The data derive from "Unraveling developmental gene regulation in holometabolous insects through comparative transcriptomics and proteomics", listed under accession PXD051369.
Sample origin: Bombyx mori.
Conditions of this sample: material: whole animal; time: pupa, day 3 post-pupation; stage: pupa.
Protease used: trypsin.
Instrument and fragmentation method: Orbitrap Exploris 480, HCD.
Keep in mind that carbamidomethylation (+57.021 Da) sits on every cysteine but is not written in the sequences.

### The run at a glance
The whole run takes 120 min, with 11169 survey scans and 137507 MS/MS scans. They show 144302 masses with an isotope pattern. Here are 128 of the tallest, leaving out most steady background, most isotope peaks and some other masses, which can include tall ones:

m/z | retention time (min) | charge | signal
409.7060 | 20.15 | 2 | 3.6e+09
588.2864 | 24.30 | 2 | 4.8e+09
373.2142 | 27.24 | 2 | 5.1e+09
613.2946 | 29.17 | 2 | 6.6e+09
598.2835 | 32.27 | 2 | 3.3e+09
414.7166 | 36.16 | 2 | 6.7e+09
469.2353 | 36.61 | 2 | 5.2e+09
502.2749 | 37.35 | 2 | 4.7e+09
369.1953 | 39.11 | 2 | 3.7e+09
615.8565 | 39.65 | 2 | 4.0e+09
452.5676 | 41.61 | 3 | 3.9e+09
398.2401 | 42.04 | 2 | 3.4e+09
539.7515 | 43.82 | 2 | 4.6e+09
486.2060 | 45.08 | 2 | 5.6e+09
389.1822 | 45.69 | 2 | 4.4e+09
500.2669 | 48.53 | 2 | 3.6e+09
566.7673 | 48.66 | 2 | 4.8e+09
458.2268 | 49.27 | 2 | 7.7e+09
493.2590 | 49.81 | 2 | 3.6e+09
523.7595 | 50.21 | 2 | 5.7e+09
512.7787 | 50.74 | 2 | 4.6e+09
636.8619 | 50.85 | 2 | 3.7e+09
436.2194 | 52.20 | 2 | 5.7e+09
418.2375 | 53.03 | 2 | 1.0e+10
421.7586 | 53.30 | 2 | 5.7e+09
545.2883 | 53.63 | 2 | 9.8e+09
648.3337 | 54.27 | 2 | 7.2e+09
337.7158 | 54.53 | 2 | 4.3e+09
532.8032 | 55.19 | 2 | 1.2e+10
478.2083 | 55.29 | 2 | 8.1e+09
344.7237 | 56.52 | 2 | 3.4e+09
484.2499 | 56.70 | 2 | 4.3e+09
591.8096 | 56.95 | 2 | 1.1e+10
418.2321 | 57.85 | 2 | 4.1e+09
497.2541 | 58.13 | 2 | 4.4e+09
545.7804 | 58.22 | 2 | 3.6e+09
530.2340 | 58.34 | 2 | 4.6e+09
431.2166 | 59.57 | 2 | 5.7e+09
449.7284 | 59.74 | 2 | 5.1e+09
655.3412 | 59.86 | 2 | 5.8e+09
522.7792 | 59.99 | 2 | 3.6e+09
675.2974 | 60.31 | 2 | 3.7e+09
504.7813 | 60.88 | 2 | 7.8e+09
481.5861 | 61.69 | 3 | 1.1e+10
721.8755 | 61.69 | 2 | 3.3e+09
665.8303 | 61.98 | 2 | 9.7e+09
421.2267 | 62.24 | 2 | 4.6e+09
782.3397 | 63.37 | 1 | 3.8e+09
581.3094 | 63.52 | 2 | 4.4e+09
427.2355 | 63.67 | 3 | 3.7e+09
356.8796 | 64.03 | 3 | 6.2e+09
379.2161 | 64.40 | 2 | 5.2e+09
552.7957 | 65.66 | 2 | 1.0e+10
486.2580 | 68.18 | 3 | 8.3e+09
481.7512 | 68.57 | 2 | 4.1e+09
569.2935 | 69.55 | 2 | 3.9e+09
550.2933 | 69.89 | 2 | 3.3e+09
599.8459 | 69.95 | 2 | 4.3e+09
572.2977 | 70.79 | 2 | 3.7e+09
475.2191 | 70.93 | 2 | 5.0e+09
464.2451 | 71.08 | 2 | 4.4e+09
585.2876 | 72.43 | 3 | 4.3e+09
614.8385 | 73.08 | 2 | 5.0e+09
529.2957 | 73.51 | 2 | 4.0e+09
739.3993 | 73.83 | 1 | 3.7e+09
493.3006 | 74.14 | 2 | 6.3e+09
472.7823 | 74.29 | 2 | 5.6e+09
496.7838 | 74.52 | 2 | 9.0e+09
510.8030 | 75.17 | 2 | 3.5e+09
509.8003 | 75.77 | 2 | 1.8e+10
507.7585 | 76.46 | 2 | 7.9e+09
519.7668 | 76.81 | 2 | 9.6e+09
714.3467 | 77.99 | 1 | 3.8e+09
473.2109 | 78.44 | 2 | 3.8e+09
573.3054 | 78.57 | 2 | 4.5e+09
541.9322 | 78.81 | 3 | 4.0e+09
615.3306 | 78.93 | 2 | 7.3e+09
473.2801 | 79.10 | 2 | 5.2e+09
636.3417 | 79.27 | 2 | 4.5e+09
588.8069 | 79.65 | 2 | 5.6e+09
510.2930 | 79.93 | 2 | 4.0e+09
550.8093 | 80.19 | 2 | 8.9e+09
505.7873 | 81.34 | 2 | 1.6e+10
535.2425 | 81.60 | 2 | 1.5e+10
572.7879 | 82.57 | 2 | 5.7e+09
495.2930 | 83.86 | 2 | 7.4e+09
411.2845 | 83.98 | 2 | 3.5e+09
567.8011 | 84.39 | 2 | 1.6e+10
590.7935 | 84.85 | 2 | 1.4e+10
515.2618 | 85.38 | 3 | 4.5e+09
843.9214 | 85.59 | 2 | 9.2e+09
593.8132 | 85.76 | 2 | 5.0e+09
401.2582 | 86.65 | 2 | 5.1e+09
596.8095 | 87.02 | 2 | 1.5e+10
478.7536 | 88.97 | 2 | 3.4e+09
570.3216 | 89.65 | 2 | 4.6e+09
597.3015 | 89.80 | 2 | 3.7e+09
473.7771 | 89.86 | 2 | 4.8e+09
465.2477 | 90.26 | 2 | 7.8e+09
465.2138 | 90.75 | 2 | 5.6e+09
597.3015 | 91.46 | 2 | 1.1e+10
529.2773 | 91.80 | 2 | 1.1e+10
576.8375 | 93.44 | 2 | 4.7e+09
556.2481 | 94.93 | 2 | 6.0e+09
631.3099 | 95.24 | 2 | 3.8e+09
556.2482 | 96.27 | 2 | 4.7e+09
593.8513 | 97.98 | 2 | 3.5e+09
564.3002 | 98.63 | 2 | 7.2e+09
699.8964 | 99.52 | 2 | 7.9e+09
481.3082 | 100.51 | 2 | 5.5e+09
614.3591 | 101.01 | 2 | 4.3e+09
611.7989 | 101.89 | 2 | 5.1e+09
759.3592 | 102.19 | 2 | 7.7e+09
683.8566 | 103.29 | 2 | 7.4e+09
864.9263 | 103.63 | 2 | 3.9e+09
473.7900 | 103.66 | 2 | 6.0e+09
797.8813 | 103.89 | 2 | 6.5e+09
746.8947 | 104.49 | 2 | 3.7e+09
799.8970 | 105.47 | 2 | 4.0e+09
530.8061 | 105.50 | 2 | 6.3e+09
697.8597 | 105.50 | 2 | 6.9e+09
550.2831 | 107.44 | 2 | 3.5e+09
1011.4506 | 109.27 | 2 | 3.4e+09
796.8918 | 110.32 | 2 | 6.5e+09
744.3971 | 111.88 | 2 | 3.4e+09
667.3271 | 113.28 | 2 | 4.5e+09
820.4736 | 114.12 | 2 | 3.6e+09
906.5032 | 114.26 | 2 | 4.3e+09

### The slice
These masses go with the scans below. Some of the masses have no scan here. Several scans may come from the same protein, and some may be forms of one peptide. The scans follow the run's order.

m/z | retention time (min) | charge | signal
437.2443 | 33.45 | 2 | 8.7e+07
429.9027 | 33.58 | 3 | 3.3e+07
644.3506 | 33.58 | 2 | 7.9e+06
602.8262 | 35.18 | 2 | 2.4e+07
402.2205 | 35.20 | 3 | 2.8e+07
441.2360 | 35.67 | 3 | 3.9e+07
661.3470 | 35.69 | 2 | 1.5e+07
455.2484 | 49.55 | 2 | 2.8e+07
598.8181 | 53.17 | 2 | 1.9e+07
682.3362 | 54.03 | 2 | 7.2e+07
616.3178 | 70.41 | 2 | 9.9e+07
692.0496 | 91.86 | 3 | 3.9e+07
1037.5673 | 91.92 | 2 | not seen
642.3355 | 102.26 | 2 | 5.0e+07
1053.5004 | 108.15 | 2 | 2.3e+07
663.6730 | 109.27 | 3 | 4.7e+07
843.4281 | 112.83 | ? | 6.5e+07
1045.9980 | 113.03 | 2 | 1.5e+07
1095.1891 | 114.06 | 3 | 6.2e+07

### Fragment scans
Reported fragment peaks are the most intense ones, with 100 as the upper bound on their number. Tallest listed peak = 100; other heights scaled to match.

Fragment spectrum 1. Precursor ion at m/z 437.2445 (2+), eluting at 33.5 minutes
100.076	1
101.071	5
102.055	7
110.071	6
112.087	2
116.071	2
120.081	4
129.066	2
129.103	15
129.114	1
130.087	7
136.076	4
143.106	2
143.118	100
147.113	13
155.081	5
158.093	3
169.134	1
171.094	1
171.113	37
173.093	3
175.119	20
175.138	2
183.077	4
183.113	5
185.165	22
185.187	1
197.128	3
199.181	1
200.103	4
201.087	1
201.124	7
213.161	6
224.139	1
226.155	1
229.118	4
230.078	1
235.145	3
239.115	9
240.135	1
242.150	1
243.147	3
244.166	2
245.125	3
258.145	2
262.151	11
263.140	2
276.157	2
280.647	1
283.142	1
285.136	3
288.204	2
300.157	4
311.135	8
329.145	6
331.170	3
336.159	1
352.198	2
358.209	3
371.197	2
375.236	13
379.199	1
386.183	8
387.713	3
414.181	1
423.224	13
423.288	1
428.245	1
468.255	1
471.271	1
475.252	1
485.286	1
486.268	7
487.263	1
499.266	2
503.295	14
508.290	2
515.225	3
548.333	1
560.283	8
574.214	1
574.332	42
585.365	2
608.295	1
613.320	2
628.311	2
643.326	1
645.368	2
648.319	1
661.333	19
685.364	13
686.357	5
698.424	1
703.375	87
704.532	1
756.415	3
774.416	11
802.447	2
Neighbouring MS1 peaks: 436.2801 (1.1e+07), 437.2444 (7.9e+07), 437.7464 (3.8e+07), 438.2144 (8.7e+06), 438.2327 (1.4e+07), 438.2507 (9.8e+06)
Putative peptide: AVEAQLSR
Match confidence: confident
What each peak is: 101.071 [imm(Q)] | 102.055 [imm(E)] | 112.087 [imm(R-NH3)] | 129.114 [imm(R)] | 143.118 [a2+] | 158.093 [y1-NH3+] | 171.113 [b2+] | 173.093 [internal-EA-CO] | 175.119 [y1+] | 183.077 [internal-EA-H2O] | 183.113 [internal-LS-H2O] | 200.103 [internal-AQ] | 201.087 [internal-EA] | 201.124 [internal-LS] | 229.118 [internal-VE] | 242.150 [internal-QL] | 243.147 [y4-H2O++] | 245.125 [y2-NH3+] | 262.151 [y2+] | 300.157 [b3+] | 311.135 [internal-EAQ-H2O] | 329.145 [internal-EAQ] | 358.209 [y3-NH3+] | 371.197 [b4+] | 375.236 [y3+] | 485.286 [y4-H2O+] | 486.268 [y4-NH3+] | 503.295 [y4+] | 574.332 [y5+] | 685.364 [y6-H2O+] | 703.375 [y6+] | 802.447 [y7+]

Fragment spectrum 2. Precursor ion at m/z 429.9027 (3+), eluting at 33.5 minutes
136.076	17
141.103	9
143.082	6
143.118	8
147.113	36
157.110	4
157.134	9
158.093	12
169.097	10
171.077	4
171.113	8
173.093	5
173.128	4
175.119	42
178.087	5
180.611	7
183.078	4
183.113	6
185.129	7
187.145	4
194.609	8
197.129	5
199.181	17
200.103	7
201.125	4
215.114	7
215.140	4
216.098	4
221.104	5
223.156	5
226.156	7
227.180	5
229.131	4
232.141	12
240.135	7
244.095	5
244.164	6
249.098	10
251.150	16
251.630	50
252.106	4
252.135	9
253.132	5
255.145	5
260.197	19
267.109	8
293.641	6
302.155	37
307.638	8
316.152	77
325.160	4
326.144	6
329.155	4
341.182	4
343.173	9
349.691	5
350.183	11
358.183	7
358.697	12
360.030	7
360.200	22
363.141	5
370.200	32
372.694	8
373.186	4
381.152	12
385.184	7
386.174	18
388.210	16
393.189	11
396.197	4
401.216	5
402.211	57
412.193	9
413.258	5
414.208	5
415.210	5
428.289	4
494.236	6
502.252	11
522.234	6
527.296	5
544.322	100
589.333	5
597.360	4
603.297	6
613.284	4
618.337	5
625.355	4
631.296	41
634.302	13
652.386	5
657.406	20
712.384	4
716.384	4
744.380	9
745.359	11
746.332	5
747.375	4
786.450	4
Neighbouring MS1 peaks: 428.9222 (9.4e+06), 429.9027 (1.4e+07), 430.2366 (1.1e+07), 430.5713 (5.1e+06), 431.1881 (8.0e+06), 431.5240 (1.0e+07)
Putative peptide: HLHNEILAQGR
Match confidence: confident
What each peak is: 157.110 [y1-H2O+] | 157.134 [internal-LA-CO] | 158.093 [y1-NH3+] | 175.119 [y1+] | 185.129 [internal-LA] | 194.609 [b3++] | 200.103 [internal-AQ] | 215.114 [y2-NH3+] | 216.098 [internal-NE-CO] | 223.156 [a2+] | 232.141 [y2+] | 244.095 [internal-NE] | 251.150 [b2+] | 251.630 [b4++] | 307.638 [b5-NH3++] | 316.152 [b5++] | 343.173 [y3-NH3+] | 360.200 [y3+] | 363.141 [internal-HNE-H2O] | 370.200 [b3-H2O+] | 372.694 [b6++] | 381.152 [internal-HNE] | 388.210 [b3+] | 414.208 [y4-NH3+] | 494.236 [internal-LHNE] | 502.252 [b4+] | 527.296 [y5-NH3+] | 544.322 [y5+] | 603.297 [a5+] | 613.284 [b5-H2O+] | 631.296 [b5+] | 657.406 [y6+] | 716.384 [a6+] | 744.380 [b6+] | 786.450 [y7+]

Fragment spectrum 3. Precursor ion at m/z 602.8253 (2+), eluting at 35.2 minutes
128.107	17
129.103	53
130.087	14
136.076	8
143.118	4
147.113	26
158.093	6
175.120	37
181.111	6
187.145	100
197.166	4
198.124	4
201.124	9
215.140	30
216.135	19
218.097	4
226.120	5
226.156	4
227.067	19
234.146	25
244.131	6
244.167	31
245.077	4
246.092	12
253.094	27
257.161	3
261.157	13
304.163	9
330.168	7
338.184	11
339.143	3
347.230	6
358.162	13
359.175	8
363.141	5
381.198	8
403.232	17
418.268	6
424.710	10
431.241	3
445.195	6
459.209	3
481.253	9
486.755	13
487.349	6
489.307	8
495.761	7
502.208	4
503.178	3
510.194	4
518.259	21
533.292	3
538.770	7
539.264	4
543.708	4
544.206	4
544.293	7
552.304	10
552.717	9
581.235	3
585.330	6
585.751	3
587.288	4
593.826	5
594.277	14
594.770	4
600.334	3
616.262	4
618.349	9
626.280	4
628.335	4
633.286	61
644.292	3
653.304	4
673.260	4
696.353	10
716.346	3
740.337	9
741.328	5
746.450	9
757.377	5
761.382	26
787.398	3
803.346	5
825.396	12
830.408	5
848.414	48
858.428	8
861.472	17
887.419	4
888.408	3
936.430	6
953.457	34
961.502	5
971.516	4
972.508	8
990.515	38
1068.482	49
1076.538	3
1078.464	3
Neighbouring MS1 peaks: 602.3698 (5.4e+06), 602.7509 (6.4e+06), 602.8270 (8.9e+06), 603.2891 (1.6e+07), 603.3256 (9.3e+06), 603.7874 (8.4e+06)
Putative peptide: TLEDKEAALSK
Match confidence: confident
What each peak is: 129.103 [y1-H2O+] | 130.087 [y1-NH3+] | 147.113 [y1+] | 187.145 [a2+] | 215.140 [b2+] | 216.135 [y2-H2O+] | 234.146 [y2+] | 347.230 [y3+] | 358.162 [internal-LED] | 418.268 [y4+] | 431.241 [y8++] | 459.209 [b4+] | 486.755 [y9-H2O++] | 489.307 [y5+] | 495.761 [y9++] | 552.304 [y10++] | 593.826 [precursor-H2O++] | 600.334 [y6-H2O+] | 618.349 [y6+] | 716.346 [b6+] | 746.450 [y7+] | 858.428 [b8+] | 861.472 [y8+] | 971.516 [b9+] | 972.508 [y9-H2O+] | 990.515 [y9+]

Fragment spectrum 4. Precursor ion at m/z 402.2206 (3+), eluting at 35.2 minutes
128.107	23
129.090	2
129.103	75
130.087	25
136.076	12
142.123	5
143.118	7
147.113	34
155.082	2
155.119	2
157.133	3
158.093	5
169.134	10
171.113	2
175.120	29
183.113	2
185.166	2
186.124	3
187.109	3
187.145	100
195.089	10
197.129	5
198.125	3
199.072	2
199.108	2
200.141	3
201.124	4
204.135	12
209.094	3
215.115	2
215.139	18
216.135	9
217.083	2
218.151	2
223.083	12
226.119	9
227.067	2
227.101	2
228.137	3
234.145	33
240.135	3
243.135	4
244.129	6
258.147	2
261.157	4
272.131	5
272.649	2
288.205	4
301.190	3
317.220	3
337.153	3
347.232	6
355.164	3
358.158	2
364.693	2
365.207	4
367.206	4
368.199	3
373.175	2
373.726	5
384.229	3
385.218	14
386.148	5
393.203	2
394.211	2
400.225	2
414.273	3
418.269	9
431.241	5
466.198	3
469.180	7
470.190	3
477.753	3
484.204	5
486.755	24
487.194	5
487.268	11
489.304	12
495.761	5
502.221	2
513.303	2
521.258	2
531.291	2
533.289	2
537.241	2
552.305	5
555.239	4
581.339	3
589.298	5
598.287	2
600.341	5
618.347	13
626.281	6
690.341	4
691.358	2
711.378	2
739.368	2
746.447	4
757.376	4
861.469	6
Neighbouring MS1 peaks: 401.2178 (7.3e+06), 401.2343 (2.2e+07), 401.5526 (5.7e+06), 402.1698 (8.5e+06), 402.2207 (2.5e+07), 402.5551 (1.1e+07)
The same neutral mass as scan 3, in a different charge state and at about the same time. Recurring here: that scan's y4+, y5+, y6+, y7+, y8+, y8++, y9++ and y10++.
Putative peptide: TLEDKEAALSK
Match confidence: confident
What each peak is: 129.103 [y1-H2O+] | 130.087 [y1-NH3+] | 147.113 [y1+] | 187.145 [a2+] | 197.129 [b2-H2O+] | 201.124 [y4-NH3++] | 215.139 [b2+] | 216.135 [y2-H2O+] | 234.145 [y2+] | 240.135 [internal-KE-H2O] | 243.135 [internal-LE] | 244.129 [internal-DK] | 258.147 [internal-KE] | 347.232 [y3+] | 355.164 [internal-EDK-H2O] | 365.207 [y7-NH3++] | 373.175 [internal-EDK] | 373.726 [y7++] | 418.269 [y4+] | 431.241 [y8++] | 486.755 [y9-H2O++] | 489.304 [y5+] | 495.761 [y9++] | 521.258 [b10-NH3++] | 552.305 [y10++] | 600.341 [y6-H2O+] | 618.347 [y6+] | 746.447 [y7+] | 861.469 [y8+]

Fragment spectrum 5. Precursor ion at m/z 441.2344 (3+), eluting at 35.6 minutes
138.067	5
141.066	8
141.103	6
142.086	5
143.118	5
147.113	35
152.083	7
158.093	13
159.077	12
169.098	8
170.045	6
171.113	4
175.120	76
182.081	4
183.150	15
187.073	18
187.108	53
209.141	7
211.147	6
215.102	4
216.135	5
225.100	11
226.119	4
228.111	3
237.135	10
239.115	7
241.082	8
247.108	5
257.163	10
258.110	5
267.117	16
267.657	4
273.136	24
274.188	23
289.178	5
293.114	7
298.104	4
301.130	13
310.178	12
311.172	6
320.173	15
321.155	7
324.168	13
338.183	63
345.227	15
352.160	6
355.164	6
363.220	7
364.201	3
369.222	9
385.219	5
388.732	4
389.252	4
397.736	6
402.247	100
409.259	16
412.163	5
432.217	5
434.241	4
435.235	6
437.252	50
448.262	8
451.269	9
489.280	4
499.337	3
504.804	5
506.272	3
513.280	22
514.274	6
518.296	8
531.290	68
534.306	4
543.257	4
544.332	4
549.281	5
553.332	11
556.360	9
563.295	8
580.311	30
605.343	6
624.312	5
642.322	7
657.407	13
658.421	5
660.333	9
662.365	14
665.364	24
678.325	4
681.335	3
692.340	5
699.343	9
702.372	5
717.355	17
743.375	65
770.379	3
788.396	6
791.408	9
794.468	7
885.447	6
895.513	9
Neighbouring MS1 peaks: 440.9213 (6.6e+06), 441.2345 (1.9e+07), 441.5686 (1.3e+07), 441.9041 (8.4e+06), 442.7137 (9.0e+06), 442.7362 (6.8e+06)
Putative peptide: LSHVPAGEEGAVR
Match confidence: confident
What each peak is: 141.103 [internal-PA-CO] | 143.118 [internal-AV-CO] | 158.093 [y1-NH3+] | 159.077 [internal-GE-CO] | 169.098 [internal-PA] | 171.113 [internal-AV] | 175.120 [y1+] | 187.073 [internal-GE] | 209.141 [internal-HV-CO] | 225.100 [internal-SH] | 226.119 [internal-PAG] | 237.135 [internal-HV] | 257.163 [y2-NH3+] | 258.110 [internal-AGE] | 267.657 [b5++] | 274.188 [y2+] | 320.173 [b3-H2O+] | 324.168 [internal-SHV] | 338.183 [b3+] | 345.227 [y3+] | 355.164 [internal-PAGE] | 385.219 [y4-NH3+] | 402.247 [y4+] | 409.259 [a4+] | 435.235 [precursor-H2O+++] | 437.252 [b4+] | 513.280 [y5-H2O+] | 531.290 [y5+] | 534.306 [b5+] | 605.343 [b6+] | 642.322 [y6-H2O+] | 660.333 [y6+] | 662.365 [b7+] | 699.343 [y7-H2O+] | 717.355 [y7+] | 770.379 [y8-H2O+] | 788.396 [y8+] | 791.408 [b8+] | 885.447 [y9+]
Likely also present: DVPITHTGPVRK, charge 3, m/z 440.59; its peaks: 147.113 [y1+] | 215.102 [b2+] | 499.337 [y4+] | 556.360 [y5+] | 657.407 [y6+] | 794.468 [y7+] | 895.513 [y8+]

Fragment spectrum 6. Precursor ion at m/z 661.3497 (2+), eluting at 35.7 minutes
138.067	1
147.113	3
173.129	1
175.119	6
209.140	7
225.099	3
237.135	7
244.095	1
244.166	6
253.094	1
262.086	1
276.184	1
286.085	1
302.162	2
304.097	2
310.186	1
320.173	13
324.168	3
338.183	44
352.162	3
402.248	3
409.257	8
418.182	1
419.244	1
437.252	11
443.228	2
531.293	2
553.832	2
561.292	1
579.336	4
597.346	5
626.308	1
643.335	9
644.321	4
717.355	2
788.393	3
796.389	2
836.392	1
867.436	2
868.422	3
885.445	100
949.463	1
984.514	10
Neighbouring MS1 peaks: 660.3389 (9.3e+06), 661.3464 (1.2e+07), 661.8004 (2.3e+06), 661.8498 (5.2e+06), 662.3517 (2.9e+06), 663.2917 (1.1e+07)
The same neutral mass as scan 5, in a different charge state and at about the same time. Recurring here: scan 5's b3+, b4+, y1+, y4+, y5+, y7+, y8+ and y9+.
Putative peptide: LSHVPAGEEGAVR
Match confidence: confident
What each peak is: 173.129 [a2+] | 175.119 [y1+] | 209.140 [internal-HV-CO] | 225.099 [internal-SH] | 237.135 [internal-HV] | 310.186 [a3+] | 320.173 [b3-H2O+] | 324.168 [internal-SHV] | 338.183 [b3+] | 402.248 [y4+] | 409.257 [a4+] | 419.244 [b4-H2O+] | 437.252 [b4+] | 443.228 [y9++] | 531.293 [y5+] | 561.292 [y11++] | 717.355 [y7+] | 788.393 [y8+] | 867.436 [y9-H2O+] | 868.422 [y9-NH3+] | 885.445 [y9+] | 984.514 [y10+]

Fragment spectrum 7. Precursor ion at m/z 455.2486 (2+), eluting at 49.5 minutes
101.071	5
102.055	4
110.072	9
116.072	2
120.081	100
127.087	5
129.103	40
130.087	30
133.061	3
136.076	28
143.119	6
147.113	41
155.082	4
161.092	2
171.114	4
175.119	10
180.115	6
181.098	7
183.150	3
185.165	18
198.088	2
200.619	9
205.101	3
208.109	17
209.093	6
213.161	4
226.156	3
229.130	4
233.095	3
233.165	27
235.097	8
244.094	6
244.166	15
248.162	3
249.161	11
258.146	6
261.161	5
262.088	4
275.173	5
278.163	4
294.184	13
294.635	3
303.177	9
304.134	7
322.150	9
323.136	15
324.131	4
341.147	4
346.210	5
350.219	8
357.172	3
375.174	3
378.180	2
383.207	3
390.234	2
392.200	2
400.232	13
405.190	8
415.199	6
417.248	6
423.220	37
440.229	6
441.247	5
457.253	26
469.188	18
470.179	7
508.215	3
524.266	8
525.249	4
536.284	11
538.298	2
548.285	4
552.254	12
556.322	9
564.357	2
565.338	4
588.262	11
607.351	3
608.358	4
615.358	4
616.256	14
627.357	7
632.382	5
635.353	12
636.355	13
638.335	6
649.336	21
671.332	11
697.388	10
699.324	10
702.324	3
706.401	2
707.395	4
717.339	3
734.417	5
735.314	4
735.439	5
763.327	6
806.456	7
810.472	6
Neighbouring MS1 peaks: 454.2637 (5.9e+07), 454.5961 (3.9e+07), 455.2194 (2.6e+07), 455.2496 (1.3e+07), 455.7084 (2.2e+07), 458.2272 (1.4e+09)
Putative peptide: FITMAAQK
Match confidence: confident
What each peak is: 101.071 [imm(Q)] | 120.081 [imm(F)] | 129.103 [y1-H2O+] | 130.087 [y1-NH3+] | 147.113 [y1+] | 233.165 [a2+] | 258.146 [y2-NH3+] | 261.161 [b2+] | 275.173 [y2+] | 304.134 [internal-TMA] | 346.210 [y3+] | 375.174 [internal-TMAA] | 417.248 [y4+] | 548.285 [y5+] | 649.336 [y6+]

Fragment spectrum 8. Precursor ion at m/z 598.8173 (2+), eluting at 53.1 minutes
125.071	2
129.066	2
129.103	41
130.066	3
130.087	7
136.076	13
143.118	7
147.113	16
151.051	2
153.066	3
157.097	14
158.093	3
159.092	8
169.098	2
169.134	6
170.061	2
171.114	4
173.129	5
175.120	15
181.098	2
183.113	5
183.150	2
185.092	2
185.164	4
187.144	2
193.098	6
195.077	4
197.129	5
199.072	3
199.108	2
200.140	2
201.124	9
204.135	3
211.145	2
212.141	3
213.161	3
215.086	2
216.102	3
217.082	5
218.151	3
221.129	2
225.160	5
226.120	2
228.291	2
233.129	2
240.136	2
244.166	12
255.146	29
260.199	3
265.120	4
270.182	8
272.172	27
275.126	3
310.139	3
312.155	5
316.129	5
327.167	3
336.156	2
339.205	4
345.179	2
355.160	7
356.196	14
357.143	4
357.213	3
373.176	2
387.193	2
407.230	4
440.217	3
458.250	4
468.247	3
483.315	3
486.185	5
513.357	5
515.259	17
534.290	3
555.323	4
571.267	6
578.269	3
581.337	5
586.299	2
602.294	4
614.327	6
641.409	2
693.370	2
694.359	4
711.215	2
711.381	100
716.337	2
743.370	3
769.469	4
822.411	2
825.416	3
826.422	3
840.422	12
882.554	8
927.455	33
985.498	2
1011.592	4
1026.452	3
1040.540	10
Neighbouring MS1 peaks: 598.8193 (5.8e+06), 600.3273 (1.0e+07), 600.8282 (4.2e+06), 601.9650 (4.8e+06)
Putative peptide: GVLSEPVGGEPR
Match confidence: confident
What each peak is: 129.103 [a2+] | 157.097 [b2+] | 158.093 [y1-NH3+] | 169.134 [internal-PV-CO] | 173.129 [internal-LS-CO] | 175.120 [y1+] | 183.113 [internal-LS-H2O] | 185.164 [internal-VL-CO] | 197.129 [internal-PV] | 199.072 [internal-SE-H2O] | 201.124 [internal-LS] | 213.161 [internal-VL] | 217.082 [internal-SE] | 255.146 [y2-NH3+] | 270.182 [b3+] | 272.172 [y2+] | 339.205 [b4-H2O+] | 356.196 [y7++] | 357.213 [b4+] | 440.217 [internal-PVGGE] | 468.247 [b5-H2O+] | 515.259 [y5+] | 614.327 [y6+] | 693.370 [y7-H2O+] | 694.359 [y7-NH3+] | 711.381 [y7+] | 822.411 [y8-H2O+] | 840.422 [y8+] | 927.455 [y9+] | 1040.540 [y10+]
Likely also present: WEIQQPIRK, charge 2, m/z 599.34; its peaks: 147.113 [y1+] | 316.129 [b2+] | 641.409 [y5+] | 769.469 [y6+] | 882.554 [y7+] | 1011.592 [y8+]

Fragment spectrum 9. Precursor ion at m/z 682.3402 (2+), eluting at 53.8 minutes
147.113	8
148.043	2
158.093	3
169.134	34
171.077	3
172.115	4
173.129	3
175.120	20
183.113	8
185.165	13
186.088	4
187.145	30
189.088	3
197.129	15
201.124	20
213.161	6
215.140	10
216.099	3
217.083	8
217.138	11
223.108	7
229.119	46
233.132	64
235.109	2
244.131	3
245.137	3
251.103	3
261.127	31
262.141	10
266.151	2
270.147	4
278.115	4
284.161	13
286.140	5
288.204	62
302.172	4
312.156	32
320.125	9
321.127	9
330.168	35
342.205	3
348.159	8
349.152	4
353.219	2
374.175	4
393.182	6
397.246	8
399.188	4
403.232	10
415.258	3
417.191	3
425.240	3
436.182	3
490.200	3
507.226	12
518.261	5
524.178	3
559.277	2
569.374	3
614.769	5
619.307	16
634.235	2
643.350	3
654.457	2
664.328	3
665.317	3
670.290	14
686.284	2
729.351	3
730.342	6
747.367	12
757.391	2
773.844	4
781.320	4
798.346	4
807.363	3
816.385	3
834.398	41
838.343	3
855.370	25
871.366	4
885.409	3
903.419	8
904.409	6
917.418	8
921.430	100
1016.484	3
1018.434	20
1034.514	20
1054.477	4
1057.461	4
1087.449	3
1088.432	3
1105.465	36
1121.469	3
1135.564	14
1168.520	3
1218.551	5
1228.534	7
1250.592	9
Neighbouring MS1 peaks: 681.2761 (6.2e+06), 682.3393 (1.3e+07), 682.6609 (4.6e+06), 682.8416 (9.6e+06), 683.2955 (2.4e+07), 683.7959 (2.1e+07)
Putative peptide: LDTLSSQTDDIR
Match confidence: confident
What each peak is: 158.093 [y1-NH3+] | 175.120 [y1+] | 187.145 [internal-TL-CO] | 189.088 [internal-DT-CO] | 197.129 [internal-TL-H2O] | 201.124 [a2+] | 215.140 [internal-TL] | 216.099 [internal-SQ] | 217.083 [internal-DT] | 229.119 [b2+] | 288.204 [y2+] | 302.172 [a3+] | 312.156 [b3-H2O+] | 330.168 [b3+] | 403.232 [y3+] | 425.240 [b4-H2O+] | 518.261 [y4+] | 559.277 [y10-H2O++] | 619.307 [y5+] | 729.351 [y6-H2O+] | 730.342 [y6-NH3+] | 747.367 [y6+] | 816.385 [y7-H2O+] | 834.398 [y7+] | 903.419 [y8-H2O+] | 904.409 [y8-NH3+] | 921.430 [y8+] | 1034.514 [y9+] | 1135.564 [y10+] | 1250.592 [y11+]
Likely also present: M[Oxidation]LSYGQYNMDK, charge 2, m/z 683.30; its peaks: 147.113 [y1+] | 261.127 [b2+] | 262.141 [y2+] | 348.159 [b3+] | 393.182 [y3+] | 507.226 [y4+] | 670.290 [y5+] | 798.346 [y6+] | 855.370 [y7+] | 1018.434 [y8+] | 1105.465 [y9+] | 1218.551 [y10+]

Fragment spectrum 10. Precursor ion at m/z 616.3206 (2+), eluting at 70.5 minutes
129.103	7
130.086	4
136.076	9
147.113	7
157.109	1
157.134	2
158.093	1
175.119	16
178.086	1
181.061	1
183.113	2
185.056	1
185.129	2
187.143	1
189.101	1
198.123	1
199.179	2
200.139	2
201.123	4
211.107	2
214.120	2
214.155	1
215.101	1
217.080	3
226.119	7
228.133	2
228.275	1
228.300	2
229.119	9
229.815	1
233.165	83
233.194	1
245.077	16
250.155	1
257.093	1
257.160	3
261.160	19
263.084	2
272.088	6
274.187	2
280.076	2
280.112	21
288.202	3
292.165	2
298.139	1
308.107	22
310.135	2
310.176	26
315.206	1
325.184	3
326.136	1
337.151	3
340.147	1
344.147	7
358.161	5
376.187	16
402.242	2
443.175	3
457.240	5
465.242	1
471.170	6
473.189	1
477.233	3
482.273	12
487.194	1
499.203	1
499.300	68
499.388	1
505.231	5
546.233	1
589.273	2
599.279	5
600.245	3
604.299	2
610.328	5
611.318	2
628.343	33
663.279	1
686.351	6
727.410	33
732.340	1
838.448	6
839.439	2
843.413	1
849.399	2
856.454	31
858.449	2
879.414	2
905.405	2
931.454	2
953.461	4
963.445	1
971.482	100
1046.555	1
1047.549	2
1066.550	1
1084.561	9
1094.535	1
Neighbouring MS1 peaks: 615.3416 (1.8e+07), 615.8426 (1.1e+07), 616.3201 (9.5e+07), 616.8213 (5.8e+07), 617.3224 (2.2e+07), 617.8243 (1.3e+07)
Putative peptide: FLDEVEPQVR
Match confidence: confident
What each peak is: 157.109 [y1-H2O+] | 158.093 [y1-NH3+] | 175.119 [y1+] | 198.123 [internal-PQ-CO] | 200.139 [internal-QV-CO] | 201.123 [internal-LD-CO] | 226.119 [internal-PQ] | 228.133 [internal-QV] | 229.119 [internal-LD] | 233.165 [a2+] | 245.077 [internal-DE] | 257.160 [y2-NH3+] | 261.160 [b2+] | 274.187 [y2+] | 326.136 [internal-DEV-H2O] | 344.147 [internal-DEV] | 358.161 [internal-LDE] | 376.187 [b3+] | 402.242 [y3+] | 473.189 [internal-DEVE] | 477.233 [a4+] | 482.273 [y4-NH3+] | 499.300 [y4+] | 505.231 [b4+] | 604.299 [b5+] | 610.328 [y5-H2O+] | 611.318 [y5-NH3+] | 628.343 [y5+] | 727.410 [y6+] | 838.448 [y7-H2O+] | 856.454 [y7+] | 953.461 [y8-H2O+] | 971.482 [y8+] | 1066.550 [y9-H2O+] | 1084.561 [y9+]

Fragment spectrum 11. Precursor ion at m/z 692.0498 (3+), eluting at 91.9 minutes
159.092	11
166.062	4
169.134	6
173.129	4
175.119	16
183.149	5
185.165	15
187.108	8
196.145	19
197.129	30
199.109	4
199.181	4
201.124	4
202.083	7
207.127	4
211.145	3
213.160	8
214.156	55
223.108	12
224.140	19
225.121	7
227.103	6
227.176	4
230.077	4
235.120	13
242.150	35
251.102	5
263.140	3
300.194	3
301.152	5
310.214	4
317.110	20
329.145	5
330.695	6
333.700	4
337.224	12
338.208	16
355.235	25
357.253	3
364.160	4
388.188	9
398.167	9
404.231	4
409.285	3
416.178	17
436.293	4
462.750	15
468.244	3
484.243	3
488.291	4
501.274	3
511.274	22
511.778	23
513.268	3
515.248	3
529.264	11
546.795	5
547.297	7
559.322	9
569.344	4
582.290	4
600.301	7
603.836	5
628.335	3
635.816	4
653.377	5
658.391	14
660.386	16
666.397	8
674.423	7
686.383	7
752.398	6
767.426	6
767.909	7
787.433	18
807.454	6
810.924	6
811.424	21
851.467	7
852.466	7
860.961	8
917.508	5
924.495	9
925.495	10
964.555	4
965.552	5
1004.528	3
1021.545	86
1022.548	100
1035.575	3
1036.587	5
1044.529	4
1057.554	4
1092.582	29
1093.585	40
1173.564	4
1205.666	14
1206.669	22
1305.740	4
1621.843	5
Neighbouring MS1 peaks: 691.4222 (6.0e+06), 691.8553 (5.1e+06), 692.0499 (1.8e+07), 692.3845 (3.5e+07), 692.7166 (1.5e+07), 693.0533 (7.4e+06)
Putative peptide: QLLVSGGDVLAPHEVAALER
Match confidence: confident
What each peak is: 175.119 [y1+] | 185.165 [internal-LV-CO] | 187.108 [internal-VS] | 199.181 [internal-LL-CO] | 202.083 [internal-SGG] | 213.160 [internal-LV] | 214.156 [a2+] | 224.140 [b2-H2O+] | 225.121 [b2-NH3+] | 227.176 [internal-LL] | 230.077 [internal-GGD] | 235.120 [internal-PH] | 242.150 [b2+] | 300.194 [internal-LVS] | 301.152 [internal-VSGG] | 317.110 [internal-SGGD] | 329.145 [internal-GGDV] | 337.224 [b3-H2O+] | 338.208 [b3-NH3+] | 355.235 [b3+] | 364.160 [internal-PHE] | 436.293 [b4-H2O+] | 462.750 [y8++] | 511.274 [y9++] | 511.778 [y9++ iso1] | 546.795 [y10++] | 559.322 [y5+] | 658.391 [y6+] | 752.398 [b8-H2O+] | 787.433 [y7+] | 810.924 [y16++] | 851.467 [b9-H2O+] | 852.466 [b9-H2O+ iso1] | 924.495 [y8+] | 925.495 [y8+ iso1] | 964.555 [b10-H2O+] | 965.552 [b10-H2O+ iso1] | 1004.528 [y9-NH3+] | 1021.545 [y9+] | 1022.548 [y9+ iso1] | 1092.582 [y10+] | 1093.585 [y10+ iso1] | 1205.666 [y11+]

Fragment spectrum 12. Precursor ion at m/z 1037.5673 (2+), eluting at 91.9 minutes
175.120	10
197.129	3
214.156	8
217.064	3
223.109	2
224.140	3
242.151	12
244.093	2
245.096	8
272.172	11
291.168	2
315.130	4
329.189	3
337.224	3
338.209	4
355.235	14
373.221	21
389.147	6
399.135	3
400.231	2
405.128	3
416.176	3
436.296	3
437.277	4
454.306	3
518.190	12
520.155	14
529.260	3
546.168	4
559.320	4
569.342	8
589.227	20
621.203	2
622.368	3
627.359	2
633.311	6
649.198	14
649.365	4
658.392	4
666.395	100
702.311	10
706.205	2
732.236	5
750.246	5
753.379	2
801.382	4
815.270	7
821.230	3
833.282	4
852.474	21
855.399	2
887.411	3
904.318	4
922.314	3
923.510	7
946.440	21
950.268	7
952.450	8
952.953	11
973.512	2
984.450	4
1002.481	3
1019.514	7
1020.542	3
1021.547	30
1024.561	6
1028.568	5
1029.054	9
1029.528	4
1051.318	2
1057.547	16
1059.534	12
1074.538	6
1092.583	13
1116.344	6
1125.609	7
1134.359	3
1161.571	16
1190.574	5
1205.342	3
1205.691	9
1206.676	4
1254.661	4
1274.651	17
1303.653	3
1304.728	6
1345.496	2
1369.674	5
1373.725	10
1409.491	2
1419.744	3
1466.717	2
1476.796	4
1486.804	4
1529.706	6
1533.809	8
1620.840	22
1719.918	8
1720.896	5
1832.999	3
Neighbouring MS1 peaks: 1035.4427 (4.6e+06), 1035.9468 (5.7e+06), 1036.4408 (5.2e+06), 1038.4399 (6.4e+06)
The same neutral mass as scan 11, at another charge and at about the same time. The peaks in common include scan 11's b2+, b3+, y1+, y5+, y6+, y9+ and y10+.
Putative peptide: QLLVSGGDVLAPHEVAALER
Match confidence: confident
What each peak is: 175.120 [y1+] | 214.156 [a2+] | 224.140 [b2-H2O+] | 242.151 [b2+] | 337.224 [b3-H2O+] | 338.209 [b3-NH3+] | 355.235 [b3+] | 436.296 [b4-H2O+] | 437.277 [b4-NH3+] | 454.306 [b4+] | 559.320 [y5+] | 658.392 [y6+] | 753.379 [b8-NH3+] | 1021.547 [y9+] | 1028.568 [precursor-H2O++] | 1029.054 [precursor-NH3++] | 1092.583 [y10+] | 1304.728 [y12+] | 1419.744 [y13+] | 1476.796 [y14+] | 1533.809 [y15+] | 1620.840 [y16+] | 1719.918 [y17+] | 1832.999 [y18+]
Likely also present: QTYSQYIMPYGDLNPGAR, charge 2, m/z 1037.49; its peaks: 400.231 [y4+] | 627.359 [y6+] | 1190.574 [y11+] | 1303.653 [y12+] | 1466.717 [y13+]

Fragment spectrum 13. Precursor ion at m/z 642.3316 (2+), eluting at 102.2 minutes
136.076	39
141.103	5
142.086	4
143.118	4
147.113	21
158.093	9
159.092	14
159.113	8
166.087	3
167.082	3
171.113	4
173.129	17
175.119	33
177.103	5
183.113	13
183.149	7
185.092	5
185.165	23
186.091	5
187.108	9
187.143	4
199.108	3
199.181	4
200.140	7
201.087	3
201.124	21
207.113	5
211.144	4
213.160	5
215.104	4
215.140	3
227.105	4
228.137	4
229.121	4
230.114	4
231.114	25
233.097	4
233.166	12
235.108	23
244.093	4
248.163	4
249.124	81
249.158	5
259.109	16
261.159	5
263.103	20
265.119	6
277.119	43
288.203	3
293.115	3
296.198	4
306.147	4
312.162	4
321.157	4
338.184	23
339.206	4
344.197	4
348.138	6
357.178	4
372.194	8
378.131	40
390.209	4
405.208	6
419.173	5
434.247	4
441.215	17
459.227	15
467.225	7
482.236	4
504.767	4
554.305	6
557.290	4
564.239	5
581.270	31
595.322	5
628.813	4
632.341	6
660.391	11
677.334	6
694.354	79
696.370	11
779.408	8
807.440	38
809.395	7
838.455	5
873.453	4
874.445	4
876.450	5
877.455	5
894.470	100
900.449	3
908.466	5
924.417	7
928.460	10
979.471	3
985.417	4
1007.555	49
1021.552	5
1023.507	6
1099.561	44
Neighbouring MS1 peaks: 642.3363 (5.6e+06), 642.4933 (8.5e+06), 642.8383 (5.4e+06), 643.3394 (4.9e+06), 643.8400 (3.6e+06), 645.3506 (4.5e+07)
Putative peptide: EFLSILNEYR
Match confidence: probable
What each peak is: 136.076 [imm(Y)] | 158.093 [y1-NH3+] | 173.129 [internal-LS-CO] | 175.119 [y1+] | 183.113 [internal-LS-H2O] | 200.140 [internal-LN-CO] | 201.124 [internal-LS] | 228.137 [internal-LN] | 233.166 [internal-FL-CO] | 244.093 [internal-NE] | 249.124 [a2+] | 259.109 [b2-H2O+] | 261.159 [internal-FL] | 265.119 [internal-EY-CO] | 277.119 [b2+] | 293.115 [internal-EY] | 321.157 [y2-NH3+] | 338.184 [y2+] | 357.178 [internal-LNE] | 372.194 [b3-H2O+] | 459.227 [b4-H2O+] | 467.225 [y3+] | 564.239 [y4-NH3+] | 581.270 [y4+] | 677.334 [y5-NH3+] | 694.354 [y5+] | 807.440 [y6+] | 894.470 [y7+] | 1007.555 [y8+]

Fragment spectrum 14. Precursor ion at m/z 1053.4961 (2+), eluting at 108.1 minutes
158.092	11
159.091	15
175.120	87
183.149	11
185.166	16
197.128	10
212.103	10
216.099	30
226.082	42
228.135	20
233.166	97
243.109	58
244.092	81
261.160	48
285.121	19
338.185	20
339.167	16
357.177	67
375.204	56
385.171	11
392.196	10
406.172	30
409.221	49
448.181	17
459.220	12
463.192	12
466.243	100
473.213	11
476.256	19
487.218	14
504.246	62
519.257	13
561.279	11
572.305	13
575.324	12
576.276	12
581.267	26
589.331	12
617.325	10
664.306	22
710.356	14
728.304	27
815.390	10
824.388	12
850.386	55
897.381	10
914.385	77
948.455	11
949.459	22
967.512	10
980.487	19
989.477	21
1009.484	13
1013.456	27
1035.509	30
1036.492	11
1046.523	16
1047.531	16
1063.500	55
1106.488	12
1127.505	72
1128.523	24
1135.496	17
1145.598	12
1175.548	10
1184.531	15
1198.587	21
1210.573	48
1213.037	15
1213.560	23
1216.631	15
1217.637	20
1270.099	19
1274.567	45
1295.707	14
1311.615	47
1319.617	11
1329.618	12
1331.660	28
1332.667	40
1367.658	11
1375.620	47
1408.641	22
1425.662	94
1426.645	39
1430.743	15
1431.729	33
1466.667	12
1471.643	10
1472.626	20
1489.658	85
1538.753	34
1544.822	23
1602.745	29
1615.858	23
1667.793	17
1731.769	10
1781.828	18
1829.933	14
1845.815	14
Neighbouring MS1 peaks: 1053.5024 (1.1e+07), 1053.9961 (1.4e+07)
Putative peptide: FINELNTFNVWM[Oxidation]DGAYR
Match confidence: confident
What each peak is: 158.092 [y1-NH3+] | 159.091 [imm(W)] | 175.120 [y1+] | 233.166 [a2+] | 244.092 [internal-DGA] | 261.160 [b2+] | 338.185 [y2+] | 339.167 [internal-INE-H2O] | 357.177 [internal-INE] | 375.204 [b3+] | 392.196 [y3-NH3+] | 409.221 [y3+] | 466.243 [y4+] | 476.256 [a4+] | 487.218 [b4-NH3+] | 504.246 [b4+] | 581.267 [y5+] | 617.325 [b5+] | 664.306 [y6-CH4SO+] | 728.304 [y6+] | 815.390 [b7-NH3+] | 850.386 [y7-CH4SO+] | 914.385 [y7+] | 949.459 [y8-CH4SO+] | 1013.456 [y8+] | 1063.500 [y9-CH4SO+] | 1127.505 [y9+] | 1210.573 [y10-CH4SO+] | 1274.567 [y10+] | 1311.615 [y11-CH4SO+] | 1375.620 [y11+] | 1425.662 [y12-CH4SO+] | 1471.643 [y12-H2O+] | 1472.626 [y12-NH3+] | 1489.658 [y12+] | 1538.753 [y13-CH4SO+] | 1602.745 [y13+] | 1667.793 [y14-CH4SO+] | 1731.769 [y14+] | 1781.828 [y15-CH4SO+] | 1845.815 [y15+]

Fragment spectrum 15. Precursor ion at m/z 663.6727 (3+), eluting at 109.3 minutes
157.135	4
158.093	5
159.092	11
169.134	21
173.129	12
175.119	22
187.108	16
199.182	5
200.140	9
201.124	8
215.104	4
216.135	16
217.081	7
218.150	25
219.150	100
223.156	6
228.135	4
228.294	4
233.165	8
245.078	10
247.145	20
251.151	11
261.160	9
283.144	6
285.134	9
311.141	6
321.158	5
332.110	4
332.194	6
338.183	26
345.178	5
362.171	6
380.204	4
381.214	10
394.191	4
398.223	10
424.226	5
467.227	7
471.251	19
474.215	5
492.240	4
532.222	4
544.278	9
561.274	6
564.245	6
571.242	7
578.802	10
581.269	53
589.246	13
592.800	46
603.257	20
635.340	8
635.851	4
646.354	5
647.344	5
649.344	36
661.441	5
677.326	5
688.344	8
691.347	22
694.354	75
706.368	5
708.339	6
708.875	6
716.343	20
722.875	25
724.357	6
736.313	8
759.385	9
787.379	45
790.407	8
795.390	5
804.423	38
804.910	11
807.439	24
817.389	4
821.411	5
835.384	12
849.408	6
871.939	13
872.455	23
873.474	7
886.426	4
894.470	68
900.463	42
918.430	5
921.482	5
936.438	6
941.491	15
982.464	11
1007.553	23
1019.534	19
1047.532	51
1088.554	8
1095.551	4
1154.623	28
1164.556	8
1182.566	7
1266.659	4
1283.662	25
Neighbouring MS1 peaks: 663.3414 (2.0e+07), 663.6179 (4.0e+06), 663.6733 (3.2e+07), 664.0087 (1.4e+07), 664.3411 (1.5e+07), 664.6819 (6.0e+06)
Relative to scan 13, the neutral mass is about 705.35 Da heavier. Shared peaks include that scan's y1+, y2+, y3+, y4+, y5+, y6+, y7+ and y8+.
Putative peptide: FVDESKEFLSILNEYR
Match confidence: confident
What each peak is: 158.093 [y1-NH3+] | 175.119 [y1+] | 219.150 [a2+] | 247.145 [b2+] | 321.158 [y2-NH3+] | 332.110 [internal-DES] | 338.183 [y2+] | 345.178 [internal-ESK] | 362.171 [b3+] | 467.227 [y3+] | 564.245 [y4-NH3+] | 581.269 [y4+] | 677.326 [y5-NH3+] | 694.354 [y5+] | 790.407 [y6-NH3+] | 807.439 [y6+] | 835.384 [b7+] | 871.939 [y14++] | 894.470 [y7+] | 1007.553 [y8+] | 1154.623 [y9+] | 1164.556 [b10-H2O+] | 1182.566 [b10+] | 1283.662 [y10+]
Likely also present: MRDEAIALFHLFYYAK, charge 3, m/z 663.34; its peaks: 218.150 [y2+] | 381.214 [y3+] | 532.222 [b4+] | 544.278 [y4+] | 603.257 [b5+] | 691.347 [y5+] | 716.343 [b6+] | 787.379 [b7+] | 900.463 [b8+] | 941.491 [y7+] | 1047.532 [b9+] | 1088.554 [y8+]

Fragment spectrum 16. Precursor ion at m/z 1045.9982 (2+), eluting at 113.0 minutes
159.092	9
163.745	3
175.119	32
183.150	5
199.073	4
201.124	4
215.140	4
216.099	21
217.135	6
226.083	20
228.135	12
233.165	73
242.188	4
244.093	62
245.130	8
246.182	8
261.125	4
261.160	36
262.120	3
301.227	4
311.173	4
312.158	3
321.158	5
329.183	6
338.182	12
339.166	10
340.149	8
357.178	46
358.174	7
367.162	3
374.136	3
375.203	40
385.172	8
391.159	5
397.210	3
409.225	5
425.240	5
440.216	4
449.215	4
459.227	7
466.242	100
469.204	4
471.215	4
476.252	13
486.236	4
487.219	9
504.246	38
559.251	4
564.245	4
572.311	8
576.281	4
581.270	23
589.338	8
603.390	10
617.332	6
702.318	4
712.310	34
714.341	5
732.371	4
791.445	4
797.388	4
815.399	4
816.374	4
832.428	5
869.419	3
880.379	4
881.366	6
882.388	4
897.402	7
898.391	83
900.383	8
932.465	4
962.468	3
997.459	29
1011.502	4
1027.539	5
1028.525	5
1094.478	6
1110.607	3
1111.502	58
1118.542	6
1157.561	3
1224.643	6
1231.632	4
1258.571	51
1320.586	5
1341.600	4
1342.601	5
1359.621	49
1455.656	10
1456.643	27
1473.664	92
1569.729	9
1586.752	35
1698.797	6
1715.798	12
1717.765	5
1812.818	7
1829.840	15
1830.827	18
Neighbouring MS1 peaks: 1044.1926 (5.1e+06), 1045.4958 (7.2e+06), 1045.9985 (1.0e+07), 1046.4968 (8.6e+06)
Putative peptide: FINELNTFNVWMDGAYR picked at isotope +1
Match confidence: confident
What each peak is: 159.092 [imm(W)] | 175.119 [y1+] | 216.099 [internal-NT] | 226.083 [internal-NE-H2O] | 228.135 [internal-IN] | 233.165 [a2+] | 244.093 [internal-NE] | 261.160 [b2+] | 262.120 [internal-FN] | 311.173 [internal-LNT-H2O] | 321.158 [y2-NH3+] | 329.183 [internal-LNT] | 338.182 [y2+] | 339.166 [internal-INE-H2O] | 357.178 [internal-INE] | 358.174 [b3-NH3+] | 375.203 [b3+] | 409.225 [y3+] | 449.215 [y4-NH3+] | 466.242 [y4+] | 476.252 [a4+] | 486.236 [b4-H2O+] | 487.219 [b4-NH3+] | 504.246 [b4+] | 564.245 [y5-NH3+] | 581.270 [y5+] | 589.338 [a5+] | 617.332 [b5+] | 712.310 [y6+] | 815.399 [b7-NH3+] | 832.428 [b7+] | 880.379 [y7-H2O+] | 881.366 [y7-NH3+] | 898.391 [y7+] | 962.468 [b8-NH3+] | 997.459 [y8+] | 1094.478 [y9-NH3+] | 1111.502 [y9+] | 1258.571 [y10+] | 1341.600 [y11-H2O+] | 1342.601 [y11-NH3+] | 1359.621 [y11+] | 1455.656 [y12-H2O+] | 1456.643 [y12-NH3+] | 1473.664 [y12+] | 1569.729 [y13-NH3+] | 1586.752 [y13+] | 1715.798 [y14+] | 1812.818 [y15-NH3+] | 1829.840 [y15+]

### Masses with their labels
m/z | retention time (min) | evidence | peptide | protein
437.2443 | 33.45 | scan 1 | AVEAQLSR | Microtubule-actin cross-linking factor 1 (A0A8R2M5C6)
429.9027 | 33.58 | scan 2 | HLHNEILAQGR | Microtubule-actin cross-linking factor 1 (A0A8R2M5C6)
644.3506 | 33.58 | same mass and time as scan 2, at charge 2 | HLHNEILAQGR | Microtubule-actin cross-linking factor 1 (A0A8R2M5C6)
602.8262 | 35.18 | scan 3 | TLEDKEAALSK | Microtubule-actin cross-linking factor 1 (A0A8R2M5C6)
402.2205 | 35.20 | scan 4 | TLEDKEAALSK | Microtubule-actin cross-linking factor 1 (A0A8R2M5C6)
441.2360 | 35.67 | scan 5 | LSHVPAGEEGAVR | Microtubule-actin cross-linking factor 1 (A0A8R2M5C6)
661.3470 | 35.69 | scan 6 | LSHVPAGEEGAVR | Microtubule-actin cross-linking factor 1 (A0A8R2M5C6)
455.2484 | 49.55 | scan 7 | FITMAAQK | Microtubule-actin cross-linking factor 1 (A0A8R2M5C6)
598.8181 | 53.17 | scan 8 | GVLSEPVGGEPR | Microtubule-actin cross-linking factor 1 (A0A8R2M5C6)
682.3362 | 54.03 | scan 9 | LDTLSSQTDDIR | Microtubule-actin cross-linking factor 1 (A0A8R2M5C6)
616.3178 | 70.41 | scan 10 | FLDEVEPQVR | Microtubule-actin cross-linking factor 1 (A0A8R2M5C6)
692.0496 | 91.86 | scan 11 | QLLVSGGDVLAPHEVAALER | Microtubule-actin cross-linking factor 1 (A0A8R2M5C6)
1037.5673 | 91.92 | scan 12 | QLLVSGGDVLAPHEVAALER | Microtubule-actin cross-linking factor 1 (A0A8R2M5C6)
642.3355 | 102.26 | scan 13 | EFLSILNEYR | Microtubule-actin cross-linking factor 1 (A0A8R2M5C6)
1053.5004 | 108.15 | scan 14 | FINELNTFNVWM[Oxidation]DGAYR | Microtubule-actin cross-linking factor 1 (A0A8R2M5C6)
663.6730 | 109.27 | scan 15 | FVDESKEFLSILNEYR | Microtubule-actin cross-linking factor 1 (A0A8R2M5C6)
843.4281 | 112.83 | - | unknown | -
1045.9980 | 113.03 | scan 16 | FINELNTFNVWMDGAYR picked at isotope +1 | Microtubule-actin cross-linking factor 1 (A0A8R2M5C6)
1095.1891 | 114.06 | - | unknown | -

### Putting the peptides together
- Scans 1, 2, 3, 4, 5, 6, 7, 8, 9, 10, 11, 12, 13, 14, 15 and 16: 12 peptides of Microtubule-actin cross-linking factor 1 (A0A8R2M5C6). These scans cover residues 5541-5560, 5593-5632, 5647-5670, 5677-5689, 5733-5762 and 5765-5775 of its 9504 residues.